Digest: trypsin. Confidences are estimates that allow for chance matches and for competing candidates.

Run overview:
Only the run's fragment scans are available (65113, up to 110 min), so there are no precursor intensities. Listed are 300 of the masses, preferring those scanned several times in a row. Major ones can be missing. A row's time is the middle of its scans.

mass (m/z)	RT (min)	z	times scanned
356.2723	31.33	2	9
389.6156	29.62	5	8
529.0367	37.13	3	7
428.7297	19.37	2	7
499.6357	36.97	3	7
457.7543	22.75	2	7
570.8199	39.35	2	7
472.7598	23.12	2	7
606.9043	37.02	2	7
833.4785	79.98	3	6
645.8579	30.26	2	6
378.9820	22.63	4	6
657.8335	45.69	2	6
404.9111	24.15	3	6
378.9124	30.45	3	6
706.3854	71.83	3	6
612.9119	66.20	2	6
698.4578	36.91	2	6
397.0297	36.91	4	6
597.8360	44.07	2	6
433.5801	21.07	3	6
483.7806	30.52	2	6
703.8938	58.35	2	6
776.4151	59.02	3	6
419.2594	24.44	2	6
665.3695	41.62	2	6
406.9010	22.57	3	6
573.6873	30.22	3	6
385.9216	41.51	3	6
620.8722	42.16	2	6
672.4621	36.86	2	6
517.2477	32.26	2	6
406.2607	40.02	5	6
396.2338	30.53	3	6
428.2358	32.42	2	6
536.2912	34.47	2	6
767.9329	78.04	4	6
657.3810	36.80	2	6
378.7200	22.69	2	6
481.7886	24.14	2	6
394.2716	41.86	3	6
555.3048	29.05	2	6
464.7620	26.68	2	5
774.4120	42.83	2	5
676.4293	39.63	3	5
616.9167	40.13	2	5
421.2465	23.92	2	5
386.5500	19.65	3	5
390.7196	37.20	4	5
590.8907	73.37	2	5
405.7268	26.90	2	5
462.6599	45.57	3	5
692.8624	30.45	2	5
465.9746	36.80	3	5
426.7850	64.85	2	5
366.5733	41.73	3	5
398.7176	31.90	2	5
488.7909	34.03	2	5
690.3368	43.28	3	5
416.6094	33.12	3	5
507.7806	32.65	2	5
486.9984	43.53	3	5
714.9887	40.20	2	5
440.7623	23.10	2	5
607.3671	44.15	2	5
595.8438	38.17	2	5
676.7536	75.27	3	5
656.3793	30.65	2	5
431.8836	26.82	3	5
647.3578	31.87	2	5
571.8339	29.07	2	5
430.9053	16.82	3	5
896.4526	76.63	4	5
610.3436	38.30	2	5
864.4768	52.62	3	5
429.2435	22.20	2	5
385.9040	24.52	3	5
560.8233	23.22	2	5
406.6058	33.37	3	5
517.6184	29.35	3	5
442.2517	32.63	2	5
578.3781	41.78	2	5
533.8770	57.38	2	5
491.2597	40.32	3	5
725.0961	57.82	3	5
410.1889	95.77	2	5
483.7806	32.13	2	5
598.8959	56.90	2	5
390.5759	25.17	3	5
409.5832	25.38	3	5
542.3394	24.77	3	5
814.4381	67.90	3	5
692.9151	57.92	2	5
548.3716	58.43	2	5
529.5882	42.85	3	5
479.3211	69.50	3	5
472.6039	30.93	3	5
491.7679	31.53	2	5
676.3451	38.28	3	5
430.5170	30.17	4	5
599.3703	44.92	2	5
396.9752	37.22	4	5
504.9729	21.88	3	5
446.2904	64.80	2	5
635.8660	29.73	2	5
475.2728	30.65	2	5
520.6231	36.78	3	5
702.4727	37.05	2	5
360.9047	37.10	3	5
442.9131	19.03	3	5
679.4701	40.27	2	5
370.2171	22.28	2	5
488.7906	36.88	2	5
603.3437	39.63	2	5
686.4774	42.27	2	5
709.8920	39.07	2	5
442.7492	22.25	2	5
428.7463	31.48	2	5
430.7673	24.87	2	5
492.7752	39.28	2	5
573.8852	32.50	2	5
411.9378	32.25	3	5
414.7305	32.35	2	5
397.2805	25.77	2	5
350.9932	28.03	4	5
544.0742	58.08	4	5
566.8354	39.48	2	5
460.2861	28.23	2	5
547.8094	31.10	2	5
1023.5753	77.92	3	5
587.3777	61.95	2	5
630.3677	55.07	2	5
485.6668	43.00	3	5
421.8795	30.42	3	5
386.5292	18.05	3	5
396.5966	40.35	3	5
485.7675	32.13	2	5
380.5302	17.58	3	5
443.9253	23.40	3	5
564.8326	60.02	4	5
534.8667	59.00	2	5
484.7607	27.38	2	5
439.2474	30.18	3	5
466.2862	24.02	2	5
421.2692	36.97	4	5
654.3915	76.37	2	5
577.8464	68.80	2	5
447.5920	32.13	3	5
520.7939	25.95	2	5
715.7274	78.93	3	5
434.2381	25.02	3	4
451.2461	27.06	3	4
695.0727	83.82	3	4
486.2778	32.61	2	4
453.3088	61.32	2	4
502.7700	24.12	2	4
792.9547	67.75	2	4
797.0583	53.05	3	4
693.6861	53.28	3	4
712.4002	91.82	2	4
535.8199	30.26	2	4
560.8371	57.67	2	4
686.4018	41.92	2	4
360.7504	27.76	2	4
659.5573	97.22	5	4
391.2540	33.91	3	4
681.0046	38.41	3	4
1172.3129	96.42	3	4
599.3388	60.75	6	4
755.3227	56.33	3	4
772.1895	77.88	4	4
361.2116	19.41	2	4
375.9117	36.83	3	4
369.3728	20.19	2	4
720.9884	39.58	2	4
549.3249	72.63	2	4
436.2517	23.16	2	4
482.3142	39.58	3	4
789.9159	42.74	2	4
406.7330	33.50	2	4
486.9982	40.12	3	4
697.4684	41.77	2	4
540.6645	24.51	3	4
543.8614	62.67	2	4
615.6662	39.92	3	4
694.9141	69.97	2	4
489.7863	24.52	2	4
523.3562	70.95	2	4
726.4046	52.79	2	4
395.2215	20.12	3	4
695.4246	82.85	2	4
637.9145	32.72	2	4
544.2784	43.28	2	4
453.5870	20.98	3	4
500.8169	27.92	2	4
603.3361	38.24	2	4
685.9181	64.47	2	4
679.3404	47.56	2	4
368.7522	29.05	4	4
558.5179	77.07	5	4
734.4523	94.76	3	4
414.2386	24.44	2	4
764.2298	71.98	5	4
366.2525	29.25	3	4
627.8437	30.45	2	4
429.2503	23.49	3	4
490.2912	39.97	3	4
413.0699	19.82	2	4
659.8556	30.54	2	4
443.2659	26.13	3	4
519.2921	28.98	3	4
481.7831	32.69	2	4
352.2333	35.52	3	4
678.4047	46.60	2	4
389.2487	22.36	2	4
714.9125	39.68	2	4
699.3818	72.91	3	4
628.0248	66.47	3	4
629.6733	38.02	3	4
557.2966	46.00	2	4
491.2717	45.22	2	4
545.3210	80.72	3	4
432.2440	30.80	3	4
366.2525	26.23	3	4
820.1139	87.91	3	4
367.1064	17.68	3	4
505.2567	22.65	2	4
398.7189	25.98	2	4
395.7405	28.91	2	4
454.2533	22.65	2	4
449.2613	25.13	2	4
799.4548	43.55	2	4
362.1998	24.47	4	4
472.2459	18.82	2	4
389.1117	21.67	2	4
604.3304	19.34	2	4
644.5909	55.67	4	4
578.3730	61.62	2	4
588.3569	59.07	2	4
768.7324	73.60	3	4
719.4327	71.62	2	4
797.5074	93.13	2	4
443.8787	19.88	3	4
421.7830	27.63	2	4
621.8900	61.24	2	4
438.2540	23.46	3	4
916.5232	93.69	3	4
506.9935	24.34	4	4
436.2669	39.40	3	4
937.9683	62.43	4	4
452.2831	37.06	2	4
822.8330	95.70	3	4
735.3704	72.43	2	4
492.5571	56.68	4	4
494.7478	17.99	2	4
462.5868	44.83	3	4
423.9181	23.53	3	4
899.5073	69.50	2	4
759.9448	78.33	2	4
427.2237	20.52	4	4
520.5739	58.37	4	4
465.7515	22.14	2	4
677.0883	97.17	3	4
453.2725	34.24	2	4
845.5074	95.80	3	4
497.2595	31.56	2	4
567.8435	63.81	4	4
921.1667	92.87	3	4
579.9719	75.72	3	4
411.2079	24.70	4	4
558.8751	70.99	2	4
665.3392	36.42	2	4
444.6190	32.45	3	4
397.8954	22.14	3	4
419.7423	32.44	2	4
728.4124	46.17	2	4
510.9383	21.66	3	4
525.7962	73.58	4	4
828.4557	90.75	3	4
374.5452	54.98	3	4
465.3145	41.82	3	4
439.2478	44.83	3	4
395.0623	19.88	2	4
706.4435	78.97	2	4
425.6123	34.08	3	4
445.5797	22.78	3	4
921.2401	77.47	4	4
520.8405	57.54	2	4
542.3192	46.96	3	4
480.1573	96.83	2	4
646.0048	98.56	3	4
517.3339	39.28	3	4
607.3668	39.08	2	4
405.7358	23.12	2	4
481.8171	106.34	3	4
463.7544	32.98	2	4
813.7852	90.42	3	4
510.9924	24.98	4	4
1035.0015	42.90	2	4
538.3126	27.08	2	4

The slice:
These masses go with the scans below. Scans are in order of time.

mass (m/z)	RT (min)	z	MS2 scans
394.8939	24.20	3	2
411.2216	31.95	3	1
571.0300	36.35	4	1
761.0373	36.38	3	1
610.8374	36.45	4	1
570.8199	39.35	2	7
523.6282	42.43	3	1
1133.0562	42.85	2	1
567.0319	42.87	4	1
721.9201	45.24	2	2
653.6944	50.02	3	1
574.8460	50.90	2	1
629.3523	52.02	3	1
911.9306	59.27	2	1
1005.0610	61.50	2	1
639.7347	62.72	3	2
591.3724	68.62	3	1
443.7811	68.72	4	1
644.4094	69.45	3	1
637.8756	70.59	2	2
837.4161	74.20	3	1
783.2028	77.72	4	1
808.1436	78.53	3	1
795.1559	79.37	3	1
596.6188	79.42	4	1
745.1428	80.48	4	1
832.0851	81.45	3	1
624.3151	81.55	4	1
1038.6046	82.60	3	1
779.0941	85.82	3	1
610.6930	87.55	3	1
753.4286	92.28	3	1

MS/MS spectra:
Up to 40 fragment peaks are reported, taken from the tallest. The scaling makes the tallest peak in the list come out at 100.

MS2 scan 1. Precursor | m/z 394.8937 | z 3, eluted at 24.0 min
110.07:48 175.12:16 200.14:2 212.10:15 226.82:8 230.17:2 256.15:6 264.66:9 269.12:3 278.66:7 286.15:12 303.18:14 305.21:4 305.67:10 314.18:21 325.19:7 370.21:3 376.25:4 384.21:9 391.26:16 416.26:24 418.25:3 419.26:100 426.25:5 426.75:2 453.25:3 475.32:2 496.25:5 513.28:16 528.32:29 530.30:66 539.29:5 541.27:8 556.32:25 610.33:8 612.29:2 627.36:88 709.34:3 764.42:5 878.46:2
Ions assigned: 175.12 [y1] | 303.18 [y2] | 416.26 [y3] | 530.30 [y4] | 627.36 [y5] | 314.18 [y5(2+)] | 764.42 [y6] | 419.26 [b1] | 556.32 [b2] | 278.66 [b2(2+)] | 384.21 [b4(2+)] | 286.15 [y2-NH3] | 513.28 [y4-NH3] | 610.33 [y5-NH3] | 305.67 [y5-NH3(2+)] | 539.29 [b2-NH3] | 391.26 [a1] | 528.32 [a2] | 212.10 [PN internal] | 325.19 [PNI internal] | 453.25 [PNIQ internal] | 110.07 [imm H] | 305.21 [whole tag]
Putative peptide: [TMTpro]-NHPNIQR
Match probability: 0.99

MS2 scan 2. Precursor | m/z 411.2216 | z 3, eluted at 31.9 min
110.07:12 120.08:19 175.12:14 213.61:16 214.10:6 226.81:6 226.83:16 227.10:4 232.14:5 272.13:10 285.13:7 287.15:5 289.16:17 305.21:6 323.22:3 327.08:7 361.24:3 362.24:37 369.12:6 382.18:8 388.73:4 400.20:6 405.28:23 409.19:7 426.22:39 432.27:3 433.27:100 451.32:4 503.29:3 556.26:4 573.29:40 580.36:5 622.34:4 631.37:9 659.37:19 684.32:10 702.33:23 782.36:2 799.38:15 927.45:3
Ions assigned: 175.12 [y1] | 289.16 [y2] | 426.22 [y3] | 213.61 [y3(2+)] | 573.29 [y4] | 287.15 [y4(2+)] | 702.33 [y5] | 799.38 [y6] | 400.20 [y6(2+)] | 362.24 [b1] | 433.27 [b2] | 659.37 [b4] | 272.13 [y2-NH3] | 409.19 [y3-NH3] | 556.26 [y4-NH3] | 684.32 [y5-H2O] | 782.36 [y6-NH3] | 405.28 [a2] | 631.37 [a4] | 227.10 [PE internal] | 285.13 [FH internal] | 110.07 [imm H] | 120.08 [imm F] | 305.21 [whole tag]
Putative peptide: [TMTpro]-GAPEFHNR
Match probability: 0.99

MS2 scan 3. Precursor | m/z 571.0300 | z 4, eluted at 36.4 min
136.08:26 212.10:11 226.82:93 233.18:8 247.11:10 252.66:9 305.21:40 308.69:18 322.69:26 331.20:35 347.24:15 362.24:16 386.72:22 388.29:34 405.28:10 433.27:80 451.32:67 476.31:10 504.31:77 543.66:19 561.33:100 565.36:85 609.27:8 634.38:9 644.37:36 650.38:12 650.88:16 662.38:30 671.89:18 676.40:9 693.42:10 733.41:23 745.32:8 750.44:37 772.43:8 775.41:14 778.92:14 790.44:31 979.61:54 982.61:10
Ions assigned: 451.32 [y1] | 565.36 [y2] | 693.42 [y3] | 750.44 [y4] | 362.24 [b1] | 433.27 [b2] | 504.31 [b3] | 561.33 [b4] | 662.38 [b5] | 790.44 [b6] | 676.40 [y3-NH3] | 733.41 [y4-NH3] | 644.37 [b5-H2O] | 772.43 [b6-H2O] | 405.28 [a2] | 476.31 [a3] | 634.38 [a5] | 136.08 [imm Y] | 305.21 [whole tag]
Putative peptide: [TMTpro]-GAAGTQYDDSNM[Oxidation]GQNK[TMTpro]
Match probability: 0.99

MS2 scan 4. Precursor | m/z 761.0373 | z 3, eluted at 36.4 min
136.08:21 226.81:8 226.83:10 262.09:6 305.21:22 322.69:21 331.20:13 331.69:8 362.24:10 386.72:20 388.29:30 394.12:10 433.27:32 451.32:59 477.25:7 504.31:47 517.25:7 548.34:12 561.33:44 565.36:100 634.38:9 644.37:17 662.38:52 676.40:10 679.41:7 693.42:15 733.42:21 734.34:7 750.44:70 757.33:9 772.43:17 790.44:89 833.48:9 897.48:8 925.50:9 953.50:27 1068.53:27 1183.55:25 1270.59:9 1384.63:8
Same neutral mass as scan 3, at another charge and at about the same time. Shared peaks include scan 3's b3, b4, b5, b6, y1, y2, y3 and y4.
Ions assigned: 451.32 [y1] | 565.36 [y2] | 693.42 [y3] | 750.44 [y4] | 897.48 [y5] | 362.24 [b1] | 433.27 [b2] | 504.31 [b3] | 561.33 [b4] | 662.38 [b5] | 790.44 [b6] | 953.50 [b7] | 1068.53 [b8] | 1183.55 [b9] | 1270.59 [b10] | 1384.63 [b11] | 548.34 [y2-NH3] | 676.40 [y3-NH3] | 733.42 [y4-NH3] | 833.48 [y5-CH4SO] | 644.37 [b5-H2O] | 772.43 [b6-H2O] | 634.38 [a5] | 925.50 [a7] | 262.09 [NM[Oxidation] internal] | 394.12 [YDD internal] | 136.08 [imm Y] | 305.21 [whole tag]
Putative peptide: [TMTpro]-GAAGTQYDDSNM[Oxidation]GQNK[TMTpro]
Match probability: 0.99

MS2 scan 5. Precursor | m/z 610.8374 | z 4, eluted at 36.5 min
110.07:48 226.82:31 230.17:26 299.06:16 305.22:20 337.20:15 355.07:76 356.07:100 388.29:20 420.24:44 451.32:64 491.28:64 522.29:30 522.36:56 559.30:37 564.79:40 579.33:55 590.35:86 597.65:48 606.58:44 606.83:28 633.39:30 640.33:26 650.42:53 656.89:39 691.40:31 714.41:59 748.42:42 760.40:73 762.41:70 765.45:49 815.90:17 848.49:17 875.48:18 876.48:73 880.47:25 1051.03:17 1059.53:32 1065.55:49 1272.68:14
Ions assigned: 451.32 [y1] | 522.36 [y2] | 650.42 [y3] | 765.45 [y4] | 880.47 [y5] | 656.89 [y6(2+)] | 714.41 [y7(2+)] | 522.29 [y8(3+)] | 875.48 [y10(2+)] | 420.24 [b1] | 491.28 [b2] | 590.35 [b3] | 691.40 [b4] | 748.42 [b5] | 876.48 [b6] | 564.79 [b8(2+)] | 559.30 [b10(3+)] | 597.65 [b11(3+)] | 640.33 [b12(3+)] | 633.39 [y3-NH3] | 848.49 [a6] | 606.58 [precursor-NH3(4+)] | 110.07 [imm H] | 305.22 [whole tag] | 606.83 [precursor-NH3(4+)+i]
Putative peptide: [TMTpro]-DAVTGQHDK[TMTpro]DDQAK[TMTpro]
Match probability: 0.99

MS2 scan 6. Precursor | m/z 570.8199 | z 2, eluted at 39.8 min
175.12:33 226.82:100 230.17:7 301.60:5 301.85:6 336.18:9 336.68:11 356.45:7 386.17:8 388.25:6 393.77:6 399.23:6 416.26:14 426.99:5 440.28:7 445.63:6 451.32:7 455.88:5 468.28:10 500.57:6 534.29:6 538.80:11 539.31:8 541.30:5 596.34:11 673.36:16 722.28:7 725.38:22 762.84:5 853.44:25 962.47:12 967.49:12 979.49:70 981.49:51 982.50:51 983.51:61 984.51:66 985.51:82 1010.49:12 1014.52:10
Ions assigned: 175.12 [y1] | 416.26 [y3] | 673.36 [y6] | 468.28 [b1] | 539.31 [b2] | 596.34 [b3] | 725.38 [b4] | 853.44 [b5] | 399.23 [y3-NH3] | 440.28 [a1]
Putative peptide: [TMTpro]-YAGEQIR
Match probability: 0.99

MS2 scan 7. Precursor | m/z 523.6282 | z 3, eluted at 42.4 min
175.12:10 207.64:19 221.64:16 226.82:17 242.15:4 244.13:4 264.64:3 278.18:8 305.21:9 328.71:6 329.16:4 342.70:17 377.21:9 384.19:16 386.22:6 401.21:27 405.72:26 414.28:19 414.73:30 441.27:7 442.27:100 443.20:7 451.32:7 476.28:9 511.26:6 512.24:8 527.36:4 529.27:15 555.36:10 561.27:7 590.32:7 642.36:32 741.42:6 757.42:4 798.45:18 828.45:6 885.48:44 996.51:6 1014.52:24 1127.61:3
Ions assigned: 175.12 [y1] | 401.21 [y3] | 529.27 [y4] | 642.36 [y5] | 741.42 [y6] | 798.45 [y7] | 885.48 [y8] | 1014.52 [y9] | 1127.61 [y10] | 442.27 [b1] | 221.64 [b1(2+)] | 555.36 [b2] | 278.18 [b2(2+)] | 342.70 [b3(2+)] | 386.22 [b4(2+)] | 828.45 [b5] | 414.73 [b5(2+)] | 384.19 [y3-NH3] | 511.26 [y4-H2O] | 512.24 [y4-NH3] | 996.51 [y9-H2O] | 377.21 [b4-H2O(2+)] | 405.72 [b5-H2O(2+)] | 414.28 [a1] | 527.36 [a2] | 242.15 [IQ internal] | 244.13 [SGV internal] | 305.21 [whole tag]
Putative peptide: [TMTpro]-HIESGVIQPER
Match probability: 0.99

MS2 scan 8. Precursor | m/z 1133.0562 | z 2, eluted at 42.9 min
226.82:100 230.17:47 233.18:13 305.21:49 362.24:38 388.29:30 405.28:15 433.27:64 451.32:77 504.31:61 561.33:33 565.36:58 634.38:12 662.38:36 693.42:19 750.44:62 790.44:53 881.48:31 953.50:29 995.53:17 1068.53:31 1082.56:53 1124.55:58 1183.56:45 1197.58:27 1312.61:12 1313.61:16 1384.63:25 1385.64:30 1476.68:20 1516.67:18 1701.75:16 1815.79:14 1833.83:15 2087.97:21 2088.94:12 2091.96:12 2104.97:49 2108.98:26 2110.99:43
Relative to scan 4, the neutral mass is about 15.99 Da lighter. Shared peaks include scan 4's b7, b8, b9, b11, y1, y2, y3 and y4. Shifted by that mass: scan 4's y5 to 881.48.
Ions assigned: 451.32 [y1] | 565.36 [y2] | 693.42 [y3] | 750.44 [y4] | 881.48 [y5] | 995.53 [y6] | 1082.56 [y7] | 1197.58 [y8] | 1312.61 [y9] | 362.24 [b1] | 433.27 [b2] | 504.31 [b3] | 561.33 [b4] | 662.38 [b5] | 790.44 [b6] | 953.50 [b7] | 1068.53 [b8] | 1183.56 [b9] | 1384.63 [b11] | 405.28 [a2] | 634.38 [a5] | 1124.55 [precursor-NH3(2+)] | 305.21 [whole tag] | 1313.61 [y9+i] | 1385.64 [b11+i]
Putative peptide: [TMTpro]-GAAGTQYDDSNMGQNK[TMTpro]
Match probability: 0.99

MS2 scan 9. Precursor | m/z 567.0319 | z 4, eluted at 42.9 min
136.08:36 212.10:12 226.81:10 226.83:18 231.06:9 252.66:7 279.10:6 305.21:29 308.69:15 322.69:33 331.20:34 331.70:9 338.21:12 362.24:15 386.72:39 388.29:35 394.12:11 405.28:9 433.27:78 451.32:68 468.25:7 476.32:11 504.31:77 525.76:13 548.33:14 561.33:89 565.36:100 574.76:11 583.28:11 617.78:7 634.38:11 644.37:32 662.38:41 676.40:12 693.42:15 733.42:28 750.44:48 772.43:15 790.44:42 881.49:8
Same neutral mass as scan 8, in a different charge state and at about the same time. Shared peaks include that scan's b4, b5, b6, y1, y2, y3, y4 and y5.
Ions assigned: 451.32 [y1] | 565.36 [y2] | 693.42 [y3] | 750.44 [y4] | 881.49 [y5] | 362.24 [b1] | 433.27 [b2] | 504.31 [b3] | 561.33 [b4] | 662.38 [b5] | 790.44 [b6] | 548.33 [y2-NH3] | 676.40 [y3-NH3] | 733.42 [y4-NH3] | 644.37 [b5-H2O] | 772.43 [b6-H2O] | 405.28 [a2] | 476.32 [a3] | 634.38 [a5] | 231.06 [DD internal] | 279.10 [YD internal] | 394.12 [YDD internal] | 136.08 [imm Y] | 305.21 [whole tag]
Putative peptide: [TMTpro]-GAAGTQYDDSNMGQNK[TMTpro]
Match probability: 0.99

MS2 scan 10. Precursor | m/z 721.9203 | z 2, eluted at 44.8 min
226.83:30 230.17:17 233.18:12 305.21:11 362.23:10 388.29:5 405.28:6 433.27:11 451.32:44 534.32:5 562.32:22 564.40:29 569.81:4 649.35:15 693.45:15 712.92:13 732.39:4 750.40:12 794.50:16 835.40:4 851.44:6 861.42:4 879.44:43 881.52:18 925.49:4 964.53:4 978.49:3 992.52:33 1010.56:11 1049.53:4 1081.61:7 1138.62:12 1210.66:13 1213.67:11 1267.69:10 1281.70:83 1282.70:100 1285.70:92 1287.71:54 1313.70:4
Ions assigned: 451.32 [y1] | 564.40 [y2] | 693.45 [y3] | 794.50 [y4] | 881.52 [y5] | 1010.56 [y6] | 1081.61 [y7] | 362.23 [b1] | 433.27 [b2] | 562.32 [b3] | 649.35 [b4] | 750.40 [b5] | 879.44 [b6] | 992.52 [b7] | 732.39 [b5-H2O] | 861.42 [b6-H2O] | 405.28 [a2] | 534.32 [a3] | 851.44 [a6] | 964.53 [a7] | 712.92 [precursor-H2O(2+)] | 305.21 [whole tag]
Putative peptide: [TMTpro]-GAESTELK[TMTpro]
Match probability: 0.99

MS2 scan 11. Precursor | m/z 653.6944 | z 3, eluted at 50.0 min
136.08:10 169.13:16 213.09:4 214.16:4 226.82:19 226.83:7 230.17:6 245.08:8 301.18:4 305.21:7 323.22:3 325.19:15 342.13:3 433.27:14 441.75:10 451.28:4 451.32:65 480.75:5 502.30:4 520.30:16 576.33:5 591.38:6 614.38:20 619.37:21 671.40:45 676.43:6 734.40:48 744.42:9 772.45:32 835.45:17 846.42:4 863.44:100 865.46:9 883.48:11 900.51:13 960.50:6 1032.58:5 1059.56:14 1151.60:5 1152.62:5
Ions assigned: 451.32 [y1] | 614.38 [y2] | 671.40 [y3] | 772.45 [y4] | 900.51 [y5] | 433.27 [b1] | 520.30 [b2] | 619.37 [b3] | 734.40 [b4] | 863.44 [b5] | 960.50 [b6] | 1059.56 [b7] | 883.48 [y5-NH3] | 441.75 [y5-H2O(2+)] | 502.30 [b2-H2O] | 846.42 [b5-NH3] | 591.38 [a3] | 835.45 [a5] | 245.08 [DQ[Deamidated] internal] | 325.19 [PVQ internal] | 342.13 [DQ[Deamidated]P internal] | 136.08 [imm Y] | 305.21 [whole tag]
Putative peptide: [TMTpro]-QSVDQ[Deamidated]PVQTGYK[TMTpro]
Match probability: 0.99

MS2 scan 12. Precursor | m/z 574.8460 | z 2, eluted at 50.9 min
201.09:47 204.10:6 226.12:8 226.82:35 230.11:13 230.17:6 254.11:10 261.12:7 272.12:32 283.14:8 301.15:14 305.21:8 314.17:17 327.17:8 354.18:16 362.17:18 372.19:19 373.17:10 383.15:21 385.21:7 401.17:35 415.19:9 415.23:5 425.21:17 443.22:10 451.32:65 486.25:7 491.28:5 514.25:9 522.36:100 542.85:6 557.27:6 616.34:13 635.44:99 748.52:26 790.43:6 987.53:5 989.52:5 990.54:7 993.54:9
Ions assigned: 451.32 [y1] | 522.36 [y2] | 635.44 [y3] | 748.52 [y4] | 201.09 [b2] | 272.12 [b3] | 401.17 [b4] | 514.25 [b5] | 254.11 [b3-H2O] | 383.15 [b4-H2O] | 373.17 [a4] | 486.25 [a5] | 314.17 [AEI internal] | 385.21 [AAEI internal] | 305.21 [whole tag]
Putative peptide: EAAEILAK[TMTpro]
Match probability: 0.99

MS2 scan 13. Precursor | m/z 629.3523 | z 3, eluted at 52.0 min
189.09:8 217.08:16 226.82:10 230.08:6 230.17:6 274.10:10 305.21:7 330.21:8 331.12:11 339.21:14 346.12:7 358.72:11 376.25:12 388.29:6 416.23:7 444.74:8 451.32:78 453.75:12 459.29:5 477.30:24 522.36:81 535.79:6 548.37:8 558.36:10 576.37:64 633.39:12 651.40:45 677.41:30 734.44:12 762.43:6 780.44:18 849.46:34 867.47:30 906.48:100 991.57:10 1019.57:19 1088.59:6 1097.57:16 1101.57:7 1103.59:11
Ions assigned: 451.32 [y1] | 522.36 [y2] | 651.40 [y3] | 780.44 [y4] | 867.47 [y5] | 376.25 [b1] | 477.30 [b2] | 576.37 [b3] | 677.41 [b4] | 734.44 [b5] | 849.46 [b6] | 906.48 [b7] | 1019.57 [b8] | 633.39 [y3-H2O] | 762.43 [y4-H2O] | 459.29 [b2-H2O] | 558.36 [b3-H2O] | 1088.59 [b9-H2O] | 548.37 [a3] | 991.57 [a8] | 189.09 [SQ[Deamidated]-CO internal] | 217.08 [SQ[Deamidated] internal] | 230.08 [GDG internal] | 274.10 [TGD internal] | 331.12 [TGDG internal] | 346.12 [SQ[Deamidated]E internal] | 305.21 [whole tag]
Putative peptide: [TMTpro]-ATVTGDGLSQ[Deamidated]EAK[TMTpro]
Match probability: 0.99

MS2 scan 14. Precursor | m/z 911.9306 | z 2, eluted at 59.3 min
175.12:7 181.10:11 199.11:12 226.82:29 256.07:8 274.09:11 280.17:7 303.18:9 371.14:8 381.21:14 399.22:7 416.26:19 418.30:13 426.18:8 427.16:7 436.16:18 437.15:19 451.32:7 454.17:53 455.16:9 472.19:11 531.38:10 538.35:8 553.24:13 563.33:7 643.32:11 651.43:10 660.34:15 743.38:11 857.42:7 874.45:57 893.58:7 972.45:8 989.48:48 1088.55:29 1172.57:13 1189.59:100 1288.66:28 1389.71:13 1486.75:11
Ions assigned: no assignments
Putative peptide: no confident match

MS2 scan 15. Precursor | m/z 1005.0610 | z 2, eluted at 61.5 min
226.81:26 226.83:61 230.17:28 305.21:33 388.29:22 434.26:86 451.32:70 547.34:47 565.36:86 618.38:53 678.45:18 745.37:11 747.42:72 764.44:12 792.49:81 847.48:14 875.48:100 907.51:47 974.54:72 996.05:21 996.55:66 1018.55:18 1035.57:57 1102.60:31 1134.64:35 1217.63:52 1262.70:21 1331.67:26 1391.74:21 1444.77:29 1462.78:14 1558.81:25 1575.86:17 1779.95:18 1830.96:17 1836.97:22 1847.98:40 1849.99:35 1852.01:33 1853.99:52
Ions assigned: 451.32 [y1] | 565.36 [y2] | 678.45 [y3] | 792.49 [y4] | 907.51 [y5] | 1035.57 [y6] | 1134.64 [y7] | 1262.70 [y8] | 1391.74 [y9] | 1462.78 [y10] | 1575.86 [y11] | 434.26 [b1] | 547.34 [b2] | 618.38 [b3] | 747.42 [b4] | 875.48 [b5] | 974.54 [b6] | 1102.60 [b7] | 1217.63 [b8] | 1331.67 [b9] | 1444.77 [b10] | 1558.81 [b11] | 1018.55 [y6-NH3] | 847.48 [a5] | 996.05 [precursor-H2O(2+)] | 996.55 [precursor-NH3(2+)] | 305.21 [whole tag]
Putative peptide: [TMTpro]-ELAEQVQDNINK[TMTpro]
Match probability: 0.99

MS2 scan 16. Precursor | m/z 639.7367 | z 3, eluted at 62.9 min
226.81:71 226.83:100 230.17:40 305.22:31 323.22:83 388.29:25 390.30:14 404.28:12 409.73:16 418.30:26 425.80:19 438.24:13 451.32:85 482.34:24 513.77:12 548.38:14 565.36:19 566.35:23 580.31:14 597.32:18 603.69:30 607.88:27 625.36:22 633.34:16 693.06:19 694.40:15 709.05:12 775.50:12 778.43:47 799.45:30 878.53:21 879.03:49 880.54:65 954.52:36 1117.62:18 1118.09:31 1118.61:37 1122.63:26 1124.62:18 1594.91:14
Ions assigned: 451.32 [y1] | 566.35 [y2] | 694.40 [y3] | 954.52 [y5] | 418.30 [b1] | 425.80 [b2(2+)] | 482.34 [b3(2+)] | 390.30 [a1] | 305.22 [whole tag]
Putative peptide: [TMTpro]-IK[TMTpro]IPYQDK[TMTpro]
Match probability: 0.99

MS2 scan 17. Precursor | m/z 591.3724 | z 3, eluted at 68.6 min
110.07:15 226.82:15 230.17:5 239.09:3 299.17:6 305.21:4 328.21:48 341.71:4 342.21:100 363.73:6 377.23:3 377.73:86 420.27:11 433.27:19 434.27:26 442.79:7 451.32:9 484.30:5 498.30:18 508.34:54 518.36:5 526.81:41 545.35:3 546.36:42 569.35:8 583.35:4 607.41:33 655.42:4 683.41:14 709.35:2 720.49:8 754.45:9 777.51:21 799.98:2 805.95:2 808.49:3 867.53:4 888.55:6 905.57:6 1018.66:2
Ions assigned: 451.32 [y1] | 508.34 [y2] | 607.41 [y3] | 720.49 [y4] | 777.51 [y5] | 905.57 [y6] | 1018.66 [y7] | 545.35 [y8(2+)] | 433.27 [b1] | 546.36 [b2] | 683.41 [b3] | 342.21 [b3(2+)] | 754.45 [b4] | 377.73 [b4(2+)] | 867.53 [b5] | 434.27 [b5(2+)] | 498.30 [b6(2+)] | 526.81 [b7(2+)] | 583.35 [b8(2+)] | 888.55 [y6-NH3] | 518.36 [a2] | 655.42 [a3] | 299.17 [LQG internal] | 110.07 [imm H] | 305.21 [whole tag]
Putative peptide: [TMTpro]-QLHALQGLVGK[TMTpro]
Match probability: 0.99

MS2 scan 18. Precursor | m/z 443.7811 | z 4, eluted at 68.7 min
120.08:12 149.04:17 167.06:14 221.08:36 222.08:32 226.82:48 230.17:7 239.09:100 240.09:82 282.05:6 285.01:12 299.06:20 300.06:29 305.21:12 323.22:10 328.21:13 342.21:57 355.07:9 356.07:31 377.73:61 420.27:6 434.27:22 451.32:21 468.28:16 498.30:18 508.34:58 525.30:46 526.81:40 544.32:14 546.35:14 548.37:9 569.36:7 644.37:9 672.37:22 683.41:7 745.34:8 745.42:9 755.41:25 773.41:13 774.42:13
Same neutral mass as scan 17, in a different charge state and at about the same time. Recurring here: that scan's b3, b3(2+), b4(2+), b5(2+), b6(2+), b7(2+), y1 and y2.
Ions assigned: 451.32 [y1] | 508.34 [y2] | 546.35 [b2] | 683.41 [b3] | 342.21 [b3(2+)] | 377.73 [b4(2+)] | 434.27 [b5(2+)] | 498.30 [b6(2+)] | 526.81 [b7(2+)] | 305.21 [whole tag]
Putative peptide: [TMTpro]-QLHALQGLVGK[TMTpro]
Match probability: 0.99

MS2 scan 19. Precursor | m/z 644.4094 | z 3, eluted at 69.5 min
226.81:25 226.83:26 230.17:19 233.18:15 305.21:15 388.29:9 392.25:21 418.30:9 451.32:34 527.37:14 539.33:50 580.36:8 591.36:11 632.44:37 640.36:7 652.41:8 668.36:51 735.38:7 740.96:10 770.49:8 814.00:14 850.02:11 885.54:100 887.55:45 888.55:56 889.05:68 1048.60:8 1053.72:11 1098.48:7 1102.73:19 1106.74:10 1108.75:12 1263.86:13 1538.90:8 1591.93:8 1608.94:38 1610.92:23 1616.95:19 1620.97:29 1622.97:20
Ions assigned: 451.32 [y1] | 1053.72 [y4] | 527.37 [y4(2+)] | 1263.86 [y6] | 632.44 [y6(2+)] | 770.49 [y8(2+)] | 392.25 [b1] | 668.36 [b3] | 1048.60 [b7] | 740.96 [b8(2+)] | 640.36 [a3] | 305.21 [whole tag]
Putative peptide: [TMTpro]-SFEPLGLK[TMTpro]K[TMTpro]
Match probability: 0.99

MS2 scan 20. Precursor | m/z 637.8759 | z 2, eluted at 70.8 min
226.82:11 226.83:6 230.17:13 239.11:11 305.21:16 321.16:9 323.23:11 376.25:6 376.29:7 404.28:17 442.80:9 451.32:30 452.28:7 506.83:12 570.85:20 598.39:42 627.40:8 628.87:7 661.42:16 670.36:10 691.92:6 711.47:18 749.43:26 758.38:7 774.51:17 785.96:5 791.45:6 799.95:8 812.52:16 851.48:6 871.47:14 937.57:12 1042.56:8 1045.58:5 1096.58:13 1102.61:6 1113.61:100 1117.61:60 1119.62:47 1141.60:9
Ions assigned: 758.38 [y6] | 871.47 [y7] | 404.28 [b1] | 661.42 [b4] | 774.51 [b5] | 937.57 [b6] | 321.16 [y2-NH3] | 376.29 [a1] | 628.87 [precursor-H2O(2+)] | 305.21 [whole tag]
Putative peptide: [TMTpro]-VLGSLYYR
Match probability: 0.99

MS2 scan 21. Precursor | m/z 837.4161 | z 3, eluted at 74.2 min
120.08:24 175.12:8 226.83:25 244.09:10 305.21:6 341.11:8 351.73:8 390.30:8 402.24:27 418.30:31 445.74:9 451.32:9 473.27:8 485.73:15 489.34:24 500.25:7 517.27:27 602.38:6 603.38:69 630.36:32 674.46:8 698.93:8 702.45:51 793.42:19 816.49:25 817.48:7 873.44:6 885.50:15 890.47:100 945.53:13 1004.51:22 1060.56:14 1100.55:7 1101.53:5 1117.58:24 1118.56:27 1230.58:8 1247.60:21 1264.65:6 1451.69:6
Ions assigned: 451.32 [y1] | 885.50 [y5] | 120.08 [imm F] | 305.21 [whole tag]
Putative peptide: [TMTpro]-GSFAGAM[Oxidation]GYGQFMPSSYK[TMTpro]
Match probability: 0.55

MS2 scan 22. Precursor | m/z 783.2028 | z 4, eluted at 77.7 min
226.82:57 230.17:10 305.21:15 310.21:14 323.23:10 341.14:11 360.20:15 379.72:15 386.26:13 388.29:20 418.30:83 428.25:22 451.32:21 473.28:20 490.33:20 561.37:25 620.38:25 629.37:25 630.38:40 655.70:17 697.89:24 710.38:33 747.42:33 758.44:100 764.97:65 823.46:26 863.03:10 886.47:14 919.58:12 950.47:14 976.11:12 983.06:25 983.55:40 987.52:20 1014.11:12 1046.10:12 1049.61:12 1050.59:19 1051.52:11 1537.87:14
Ions assigned: 360.20 [y4] | 473.28 [y5] | 629.37 [y7] | 950.47 [y10] | 1051.52 [y11] | 1046.10 [y18(2+)] | 418.30 [b1] | 630.38 [b3] | 758.44 [b4] | 764.97 [b9(2+)] | 863.03 [b11(2+)] | 919.58 [b12(2+)] | 976.11 [b13(2+)] | 886.47 [y10-CH4SO] | 987.52 [y11-CH4SO] | 1537.87 [y16-CH4SO] | 310.21 [PVL internal] | 341.14 [PDQ internal] | 490.33 [GK[TMTpro] internal] | 561.37 [AGK[TMTpro] internal] | 305.21 [whole tag]
Putative peptide: [TMTpro]-LPDQPLAGK[TMTpro]PVLIQTSSM[Oxidation]GVIGGAR
Match probability: 0.99

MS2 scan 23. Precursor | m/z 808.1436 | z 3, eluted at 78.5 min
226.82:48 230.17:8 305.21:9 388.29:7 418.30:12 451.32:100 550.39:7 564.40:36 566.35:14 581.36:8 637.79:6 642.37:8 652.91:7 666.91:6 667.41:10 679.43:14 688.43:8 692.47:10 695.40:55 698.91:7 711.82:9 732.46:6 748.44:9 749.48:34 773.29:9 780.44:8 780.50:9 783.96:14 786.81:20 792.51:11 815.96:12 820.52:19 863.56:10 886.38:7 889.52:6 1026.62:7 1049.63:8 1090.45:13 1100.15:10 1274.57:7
Ions assigned: 451.32 [y1] | 566.35 [y2] | 679.43 [y3] | 792.51 [y4] | 863.56 [y5] | 1026.62 [y6] | 642.37 [b6(2+)] | 698.91 [b7(2+)] | 780.44 [b8(2+)] | 815.96 [b9(2+)] | 786.81 [precursor-CH4SO(3+)] | 305.21 [whole tag]
Putative peptide: [TMTpro]-SK[TMTpro]PM[Oxidation]QSLYALLDK[TMTpro]
Match probability: 0.99

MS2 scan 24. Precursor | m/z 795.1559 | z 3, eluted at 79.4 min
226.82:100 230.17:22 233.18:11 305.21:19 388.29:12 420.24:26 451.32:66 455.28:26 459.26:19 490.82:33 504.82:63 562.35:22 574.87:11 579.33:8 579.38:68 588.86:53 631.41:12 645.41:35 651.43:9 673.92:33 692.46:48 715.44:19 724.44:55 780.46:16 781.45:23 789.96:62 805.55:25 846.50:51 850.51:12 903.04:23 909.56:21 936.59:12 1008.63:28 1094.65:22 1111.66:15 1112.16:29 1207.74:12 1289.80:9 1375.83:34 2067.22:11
Ions assigned: 451.32 [y1] | 579.38 [y2] | 692.46 [y3] | 805.55 [y4] | 936.59 [y5] | 1094.65 [y7] | 1207.74 [y8] | 1375.83 [y10] | 420.24 [b1] | 909.56 [b3] | 455.28 [b3(2+)] | 1008.63 [b4] | 504.82 [b4(2+)] | 588.86 [b6(2+)] | 1289.80 [b7] | 645.41 [b7(2+)] | 673.92 [b8(2+)] | 724.44 [b9(2+)] | 789.96 [b10(2+)] | 846.50 [b11(2+)] | 903.04 [b12(2+)] | 562.35 [y2-NH3] | 715.44 [b9-H2O(2+)] | 781.45 [b10-NH3(2+)] | 459.26 [TMLI internal] | 305.21 [whole tag]
Putative peptide: [TMTpro]-DGK[TMTpro]VPALGTMLIQK[TMTpro]
Match probability: 0.99

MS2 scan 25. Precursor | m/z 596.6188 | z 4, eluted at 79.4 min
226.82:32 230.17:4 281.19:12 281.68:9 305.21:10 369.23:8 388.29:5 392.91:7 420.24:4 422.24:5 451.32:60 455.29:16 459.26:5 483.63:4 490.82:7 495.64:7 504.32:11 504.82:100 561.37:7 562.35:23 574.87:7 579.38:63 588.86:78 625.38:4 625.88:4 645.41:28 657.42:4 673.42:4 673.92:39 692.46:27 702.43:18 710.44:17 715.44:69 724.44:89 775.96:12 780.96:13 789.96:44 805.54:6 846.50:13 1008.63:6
Same neutral mass as scan 24, at another charge and at about the same time. The peaks in common include scan 24's b8(2+), b9(2+), b10(2+), b11(2+), y1, y2, y3 and y4.
Ions assigned: 451.32 [y1] | 579.38 [y2] | 692.46 [y3] | 805.54 [y4] | 420.24 [b1] | 455.29 [b3(2+)] | 1008.63 [b4] | 504.82 [b4(2+)] | 588.86 [b6(2+)] | 645.41 [b7(2+)] | 673.92 [b8(2+)] | 724.44 [b9(2+)] | 789.96 [b10(2+)] | 846.50 [b11(2+)] | 561.37 [y2-H2O] | 562.35 [y2-NH3] | 281.68 [y2-NH3(2+)] | 715.44 [b9-H2O(2+)] | 780.96 [b10-H2O(2+)] | 459.26 [TMLI internal] | 305.21 [whole tag]
Putative peptide: [TMTpro]-DGK[TMTpro]VPALGTMLIQK[TMTpro]
Match probability: 0.99

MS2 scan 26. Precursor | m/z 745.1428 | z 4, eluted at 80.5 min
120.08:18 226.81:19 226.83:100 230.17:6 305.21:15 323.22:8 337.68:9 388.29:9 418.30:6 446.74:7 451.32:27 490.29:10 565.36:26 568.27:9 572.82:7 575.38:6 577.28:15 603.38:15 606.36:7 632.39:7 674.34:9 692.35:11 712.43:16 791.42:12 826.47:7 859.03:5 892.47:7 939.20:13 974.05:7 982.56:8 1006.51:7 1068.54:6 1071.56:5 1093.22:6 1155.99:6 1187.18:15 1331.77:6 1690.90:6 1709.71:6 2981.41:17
Ions assigned: 451.32 [y1] | 565.36 [y2] | 712.43 [y3] | 826.47 [y4] | 692.35 [b4] | 791.42 [b5] | 892.47 [b6] | 1006.51 [b7] | 674.34 [b4-H2O] | 120.08 [imm F] | 305.21 [whole tag]
Putative peptide: [TMTpro]-NEGSVTNM[Oxidation]IQQLNSLTTNFNK[TMTpro]
Match probability: 0.90

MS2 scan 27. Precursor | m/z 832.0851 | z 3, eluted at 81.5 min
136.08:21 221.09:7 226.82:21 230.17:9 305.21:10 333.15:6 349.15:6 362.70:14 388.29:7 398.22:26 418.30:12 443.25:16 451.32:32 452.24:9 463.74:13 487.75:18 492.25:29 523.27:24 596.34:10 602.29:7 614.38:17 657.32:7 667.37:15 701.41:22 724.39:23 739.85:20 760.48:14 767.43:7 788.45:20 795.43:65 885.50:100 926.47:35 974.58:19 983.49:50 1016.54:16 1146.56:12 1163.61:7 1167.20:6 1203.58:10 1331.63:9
Ions assigned: 451.32 [y1] | 614.38 [y2] | 701.41 [y3] | 788.45 [y4] | 885.50 [y5] | 443.25 [y5(2+)] | 1016.54 [y6] | 1163.61 [y7] | 596.34 [b3] | 667.37 [b4] | 724.39 [b5] | 795.43 [b6] | 926.47 [b7] | 983.49 [b8] | 1146.56 [b9] | 1203.58 [b10] | 1331.63 [b11] | 767.43 [a6] | 221.09 [GY internal] | 333.15 [GQF internal] | 349.15 [YGQ internal] | 136.08 [imm Y] | 305.21 [whole tag]
Putative peptide: [TMTpro]-GSFAGAMGYGQFMPSSYK[TMTpro]
Match probability: 0.99

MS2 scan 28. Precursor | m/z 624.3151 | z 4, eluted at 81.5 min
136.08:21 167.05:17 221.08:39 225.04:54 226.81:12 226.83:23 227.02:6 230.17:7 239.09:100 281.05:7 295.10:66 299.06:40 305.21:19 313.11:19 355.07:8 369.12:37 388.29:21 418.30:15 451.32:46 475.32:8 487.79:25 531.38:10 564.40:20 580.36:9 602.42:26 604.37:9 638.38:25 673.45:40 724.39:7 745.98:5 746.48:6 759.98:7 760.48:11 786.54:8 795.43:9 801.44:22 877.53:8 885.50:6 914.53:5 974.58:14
The same neutral mass as scan 27, at another charge and at about the same time. The peaks in common include that scan's b5, b6, y1 and y5.
Ions assigned: 451.32 [y1] | 885.50 [y5] | 724.39 [b5] | 795.43 [b6] | 136.08 [imm Y] | 305.21 [whole tag]
Putative peptide: [TMTpro]-GSFAGAMGYGQFMPSSYK[TMTpro]
Match probability: 0.60
Likely interfering peptide: [TMTpro]-LIAALEGNK[TMTpro]PPSLEK[TMTpro]/4 at m/z 623.89, with 531.38 [b2] | 580.36 [y2] | 602.42 [b3] | 673.45 [b4] | 786.54 [b5] | 877.53 [y5] | 974.58 [y6]

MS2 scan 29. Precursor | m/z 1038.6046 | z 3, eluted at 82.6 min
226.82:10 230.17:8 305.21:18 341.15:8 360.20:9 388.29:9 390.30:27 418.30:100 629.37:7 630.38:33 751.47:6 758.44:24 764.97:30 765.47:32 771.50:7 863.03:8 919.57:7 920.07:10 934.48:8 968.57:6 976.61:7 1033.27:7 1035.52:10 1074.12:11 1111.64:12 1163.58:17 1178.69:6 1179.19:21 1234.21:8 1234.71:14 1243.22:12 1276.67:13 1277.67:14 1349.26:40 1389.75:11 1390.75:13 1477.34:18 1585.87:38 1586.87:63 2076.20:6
Compared with scan 22, the neutral mass is about 15.99 Da lighter. Shared peaks include that scan's b1, b3, b4, b9(2+), b11(2+), b12(2+), y4 and y7. Shifted by that mass: that scan's y10 to 934.48, y11 to 1035.52.
Ions assigned: 360.20 [y4] | 629.37 [y7] | 934.48 [y10] | 1035.52 [y11] | 1163.58 [y12] | 1276.67 [y13] | 1389.75 [y14] | 1585.87 [y16] | 1178.69 [y21(2+)] | 418.30 [b1] | 630.38 [b3] | 758.44 [b4] | 968.57 [b6] | 764.97 [b9(2+)] | 863.03 [b11(2+)] | 919.57 [b12(2+)] | 1243.22 [b18(2+)] | 1234.21 [b18-H2O(2+)] | 1234.71 [b18-NH3(2+)] | 390.30 [a1] | 341.15 [PDQ internal] | 771.50 [PLAGK[TMTpro] internal] | 305.21 [whole tag] | 765.47 [b9(2+)+i] | 920.07 [b12(2+)+i] | 1277.67 [y13+i] | 1390.75 [y14+i] | 1586.87 [y16+i]
Putative peptide: [TMTpro]-LPDQPLAGK[TMTpro]PVLIQTSSMGVIGGAR
Match probability: 0.99

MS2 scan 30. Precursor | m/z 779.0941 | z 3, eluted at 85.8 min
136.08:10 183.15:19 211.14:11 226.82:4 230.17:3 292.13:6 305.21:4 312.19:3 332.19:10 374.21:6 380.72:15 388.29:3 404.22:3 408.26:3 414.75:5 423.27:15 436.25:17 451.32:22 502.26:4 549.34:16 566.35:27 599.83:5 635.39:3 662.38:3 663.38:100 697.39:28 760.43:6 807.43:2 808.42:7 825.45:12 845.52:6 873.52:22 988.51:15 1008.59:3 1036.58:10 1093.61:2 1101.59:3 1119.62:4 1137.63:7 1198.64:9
Ions assigned: 451.32 [y1] | 566.35 [y2] | 697.39 [y3] | 825.45 [y4] | 988.51 [y5] | 1101.59 [y6] | 1198.64 [y7] | 599.83 [y7(2+)] | 436.25 [b1] | 549.34 [b2] | 663.38 [b3] | 760.43 [b4] | 873.52 [b5] | 1036.58 [b6] | 1137.63 [b7] | 807.43 [y4-H2O] | 808.42 [y4-NH3] | 404.22 [y4-H2O(2+)] | 1119.62 [b7-H2O] | 408.26 [a1] | 635.39 [a3] | 845.52 [a5] | 1008.59 [a6] | 183.15 [PI-CO internal] | 211.14 [PI internal] | 292.13 [YQ internal] | 312.19 [TPI internal] | 374.21 [PIY internal] | 502.26 [PIYQ internal] | 136.08 [imm Y] | 305.21 [whole tag]
Putative peptide: [TMTpro]-MINPIYTPIYQMDK[TMTpro]
Match probability: 0.99

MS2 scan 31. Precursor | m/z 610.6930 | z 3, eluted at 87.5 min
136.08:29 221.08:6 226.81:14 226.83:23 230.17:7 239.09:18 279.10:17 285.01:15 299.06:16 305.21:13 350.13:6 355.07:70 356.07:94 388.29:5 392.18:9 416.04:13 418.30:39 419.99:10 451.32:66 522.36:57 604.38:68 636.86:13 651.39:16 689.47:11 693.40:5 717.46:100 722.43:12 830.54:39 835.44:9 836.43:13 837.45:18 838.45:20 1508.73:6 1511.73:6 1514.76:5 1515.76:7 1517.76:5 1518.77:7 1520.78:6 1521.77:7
Ions assigned: 451.32 [y1] | 522.36 [y2] | 651.39 [y3] | 722.43 [y4] | 418.30 [b1] | 604.38 [b2] | 717.46 [b3] | 830.54 [b4] | 689.47 [a3] | 279.10 [YD internal] | 350.13 [YDA internal] | 392.18 [IYD internal] | 136.08 [imm Y] | 305.21 [whole tag]
Putative peptide: [TMTpro]-IWIIYDAEAK[TMTpro]
Match probability: 0.99

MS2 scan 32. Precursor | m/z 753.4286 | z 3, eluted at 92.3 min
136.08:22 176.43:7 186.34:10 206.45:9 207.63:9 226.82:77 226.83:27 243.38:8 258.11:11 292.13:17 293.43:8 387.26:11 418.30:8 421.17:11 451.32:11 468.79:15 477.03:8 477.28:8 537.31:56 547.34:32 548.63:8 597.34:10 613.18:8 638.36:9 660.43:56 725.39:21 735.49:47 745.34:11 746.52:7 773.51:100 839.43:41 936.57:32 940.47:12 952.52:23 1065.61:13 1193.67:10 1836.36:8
Ions assigned: 537.31 [y5] | 638.36 [y6] | 725.39 [y7] | 839.43 [y8] | 952.52 [y9] | 1065.61 [y10] | 418.30 [b1] | 547.34 [b2] | 660.43 [b3] | 773.51 [b4] | 936.57 [b5] | 1193.67 [b7] | 258.11 [QE internal] | 292.13 [YQ internal] | 421.17 [YQE internal] | 136.08 [imm Y]
Putative peptide: [TMTpro]-LEIIYQELINSTPPAPR
Match probability: 0.99

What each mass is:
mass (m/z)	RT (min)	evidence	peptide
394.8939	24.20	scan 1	[TMTpro]-NHPNIQR
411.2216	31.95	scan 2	[TMTpro]-GAPEFHNR
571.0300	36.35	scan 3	[TMTpro]-GAAGTQYDDSNM[Oxidation]GQNK[TMTpro]
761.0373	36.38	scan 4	[TMTpro]-GAAGTQYDDSNM[Oxidation]GQNK[TMTpro]
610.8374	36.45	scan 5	[TMTpro]-DAVTGQHDK[TMTpro]DDQAK[TMTpro]
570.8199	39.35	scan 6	[TMTpro]-YAGEQIR
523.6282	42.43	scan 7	[TMTpro]-HIESGVIQPER
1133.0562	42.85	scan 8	[TMTpro]-GAAGTQYDDSNMGQNK[TMTpro]
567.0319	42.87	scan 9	[TMTpro]-GAAGTQYDDSNMGQNK[TMTpro]
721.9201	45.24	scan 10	[TMTpro]-GAESTELK[TMTpro]
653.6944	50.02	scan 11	[TMTpro]-QSVDQ[Deamidated]PVQTGYK[TMTpro]
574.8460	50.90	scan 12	EAAEILAK[TMTpro]
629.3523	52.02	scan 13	[TMTpro]-ATVTGDGLSQ[Deamidated]EAK[TMTpro]
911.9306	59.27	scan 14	unknown
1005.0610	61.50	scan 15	[TMTpro]-ELAEQVQDNINK[TMTpro]
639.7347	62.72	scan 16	[TMTpro]-IK[TMTpro]IPYQDK[TMTpro]
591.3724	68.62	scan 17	[TMTpro]-QLHALQGLVGK[TMTpro]
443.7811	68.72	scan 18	[TMTpro]-QLHALQGLVGK[TMTpro]
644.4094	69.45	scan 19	[TMTpro]-SFEPLGLK[TMTpro]K[TMTpro]
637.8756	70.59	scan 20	[TMTpro]-VLGSLYYR
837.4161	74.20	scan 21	[TMTpro]-GSFAGAM[Oxidation]GYGQFMPSSYK[TMTpro] (uncertain)
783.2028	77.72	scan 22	[TMTpro]-LPDQPLAGK[TMTpro]PVLIQTSSM[Oxidation]GVIGGAR
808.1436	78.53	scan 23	[TMTpro]-SK[TMTpro]PM[Oxidation]QSLYALLDK[TMTpro]
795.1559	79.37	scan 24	[TMTpro]-DGK[TMTpro]VPALGTMLIQK[TMTpro]
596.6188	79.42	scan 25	[TMTpro]-DGK[TMTpro]VPALGTMLIQK[TMTpro]
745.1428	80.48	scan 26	[TMTpro]-NEGSVTNM[Oxidation]IQQLNSLTTNFNK[TMTpro]
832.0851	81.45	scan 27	[TMTpro]-GSFAGAMGYGQFMPSSYK[TMTpro]
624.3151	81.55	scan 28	[TMTpro]-GSFAGAMGYGQFMPSSYK[TMTpro] (uncertain)
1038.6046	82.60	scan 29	[TMTpro]-LPDQPLAGK[TMTpro]PVLIQTSSMGVIGGAR
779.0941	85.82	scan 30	[TMTpro]-MINPIYTPIYQMDK[TMTpro]
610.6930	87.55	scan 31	[TMTpro]-IWIIYDAEAK[TMTpro]
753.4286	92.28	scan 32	[TMTpro]-LEIIYQELINSTPPAPR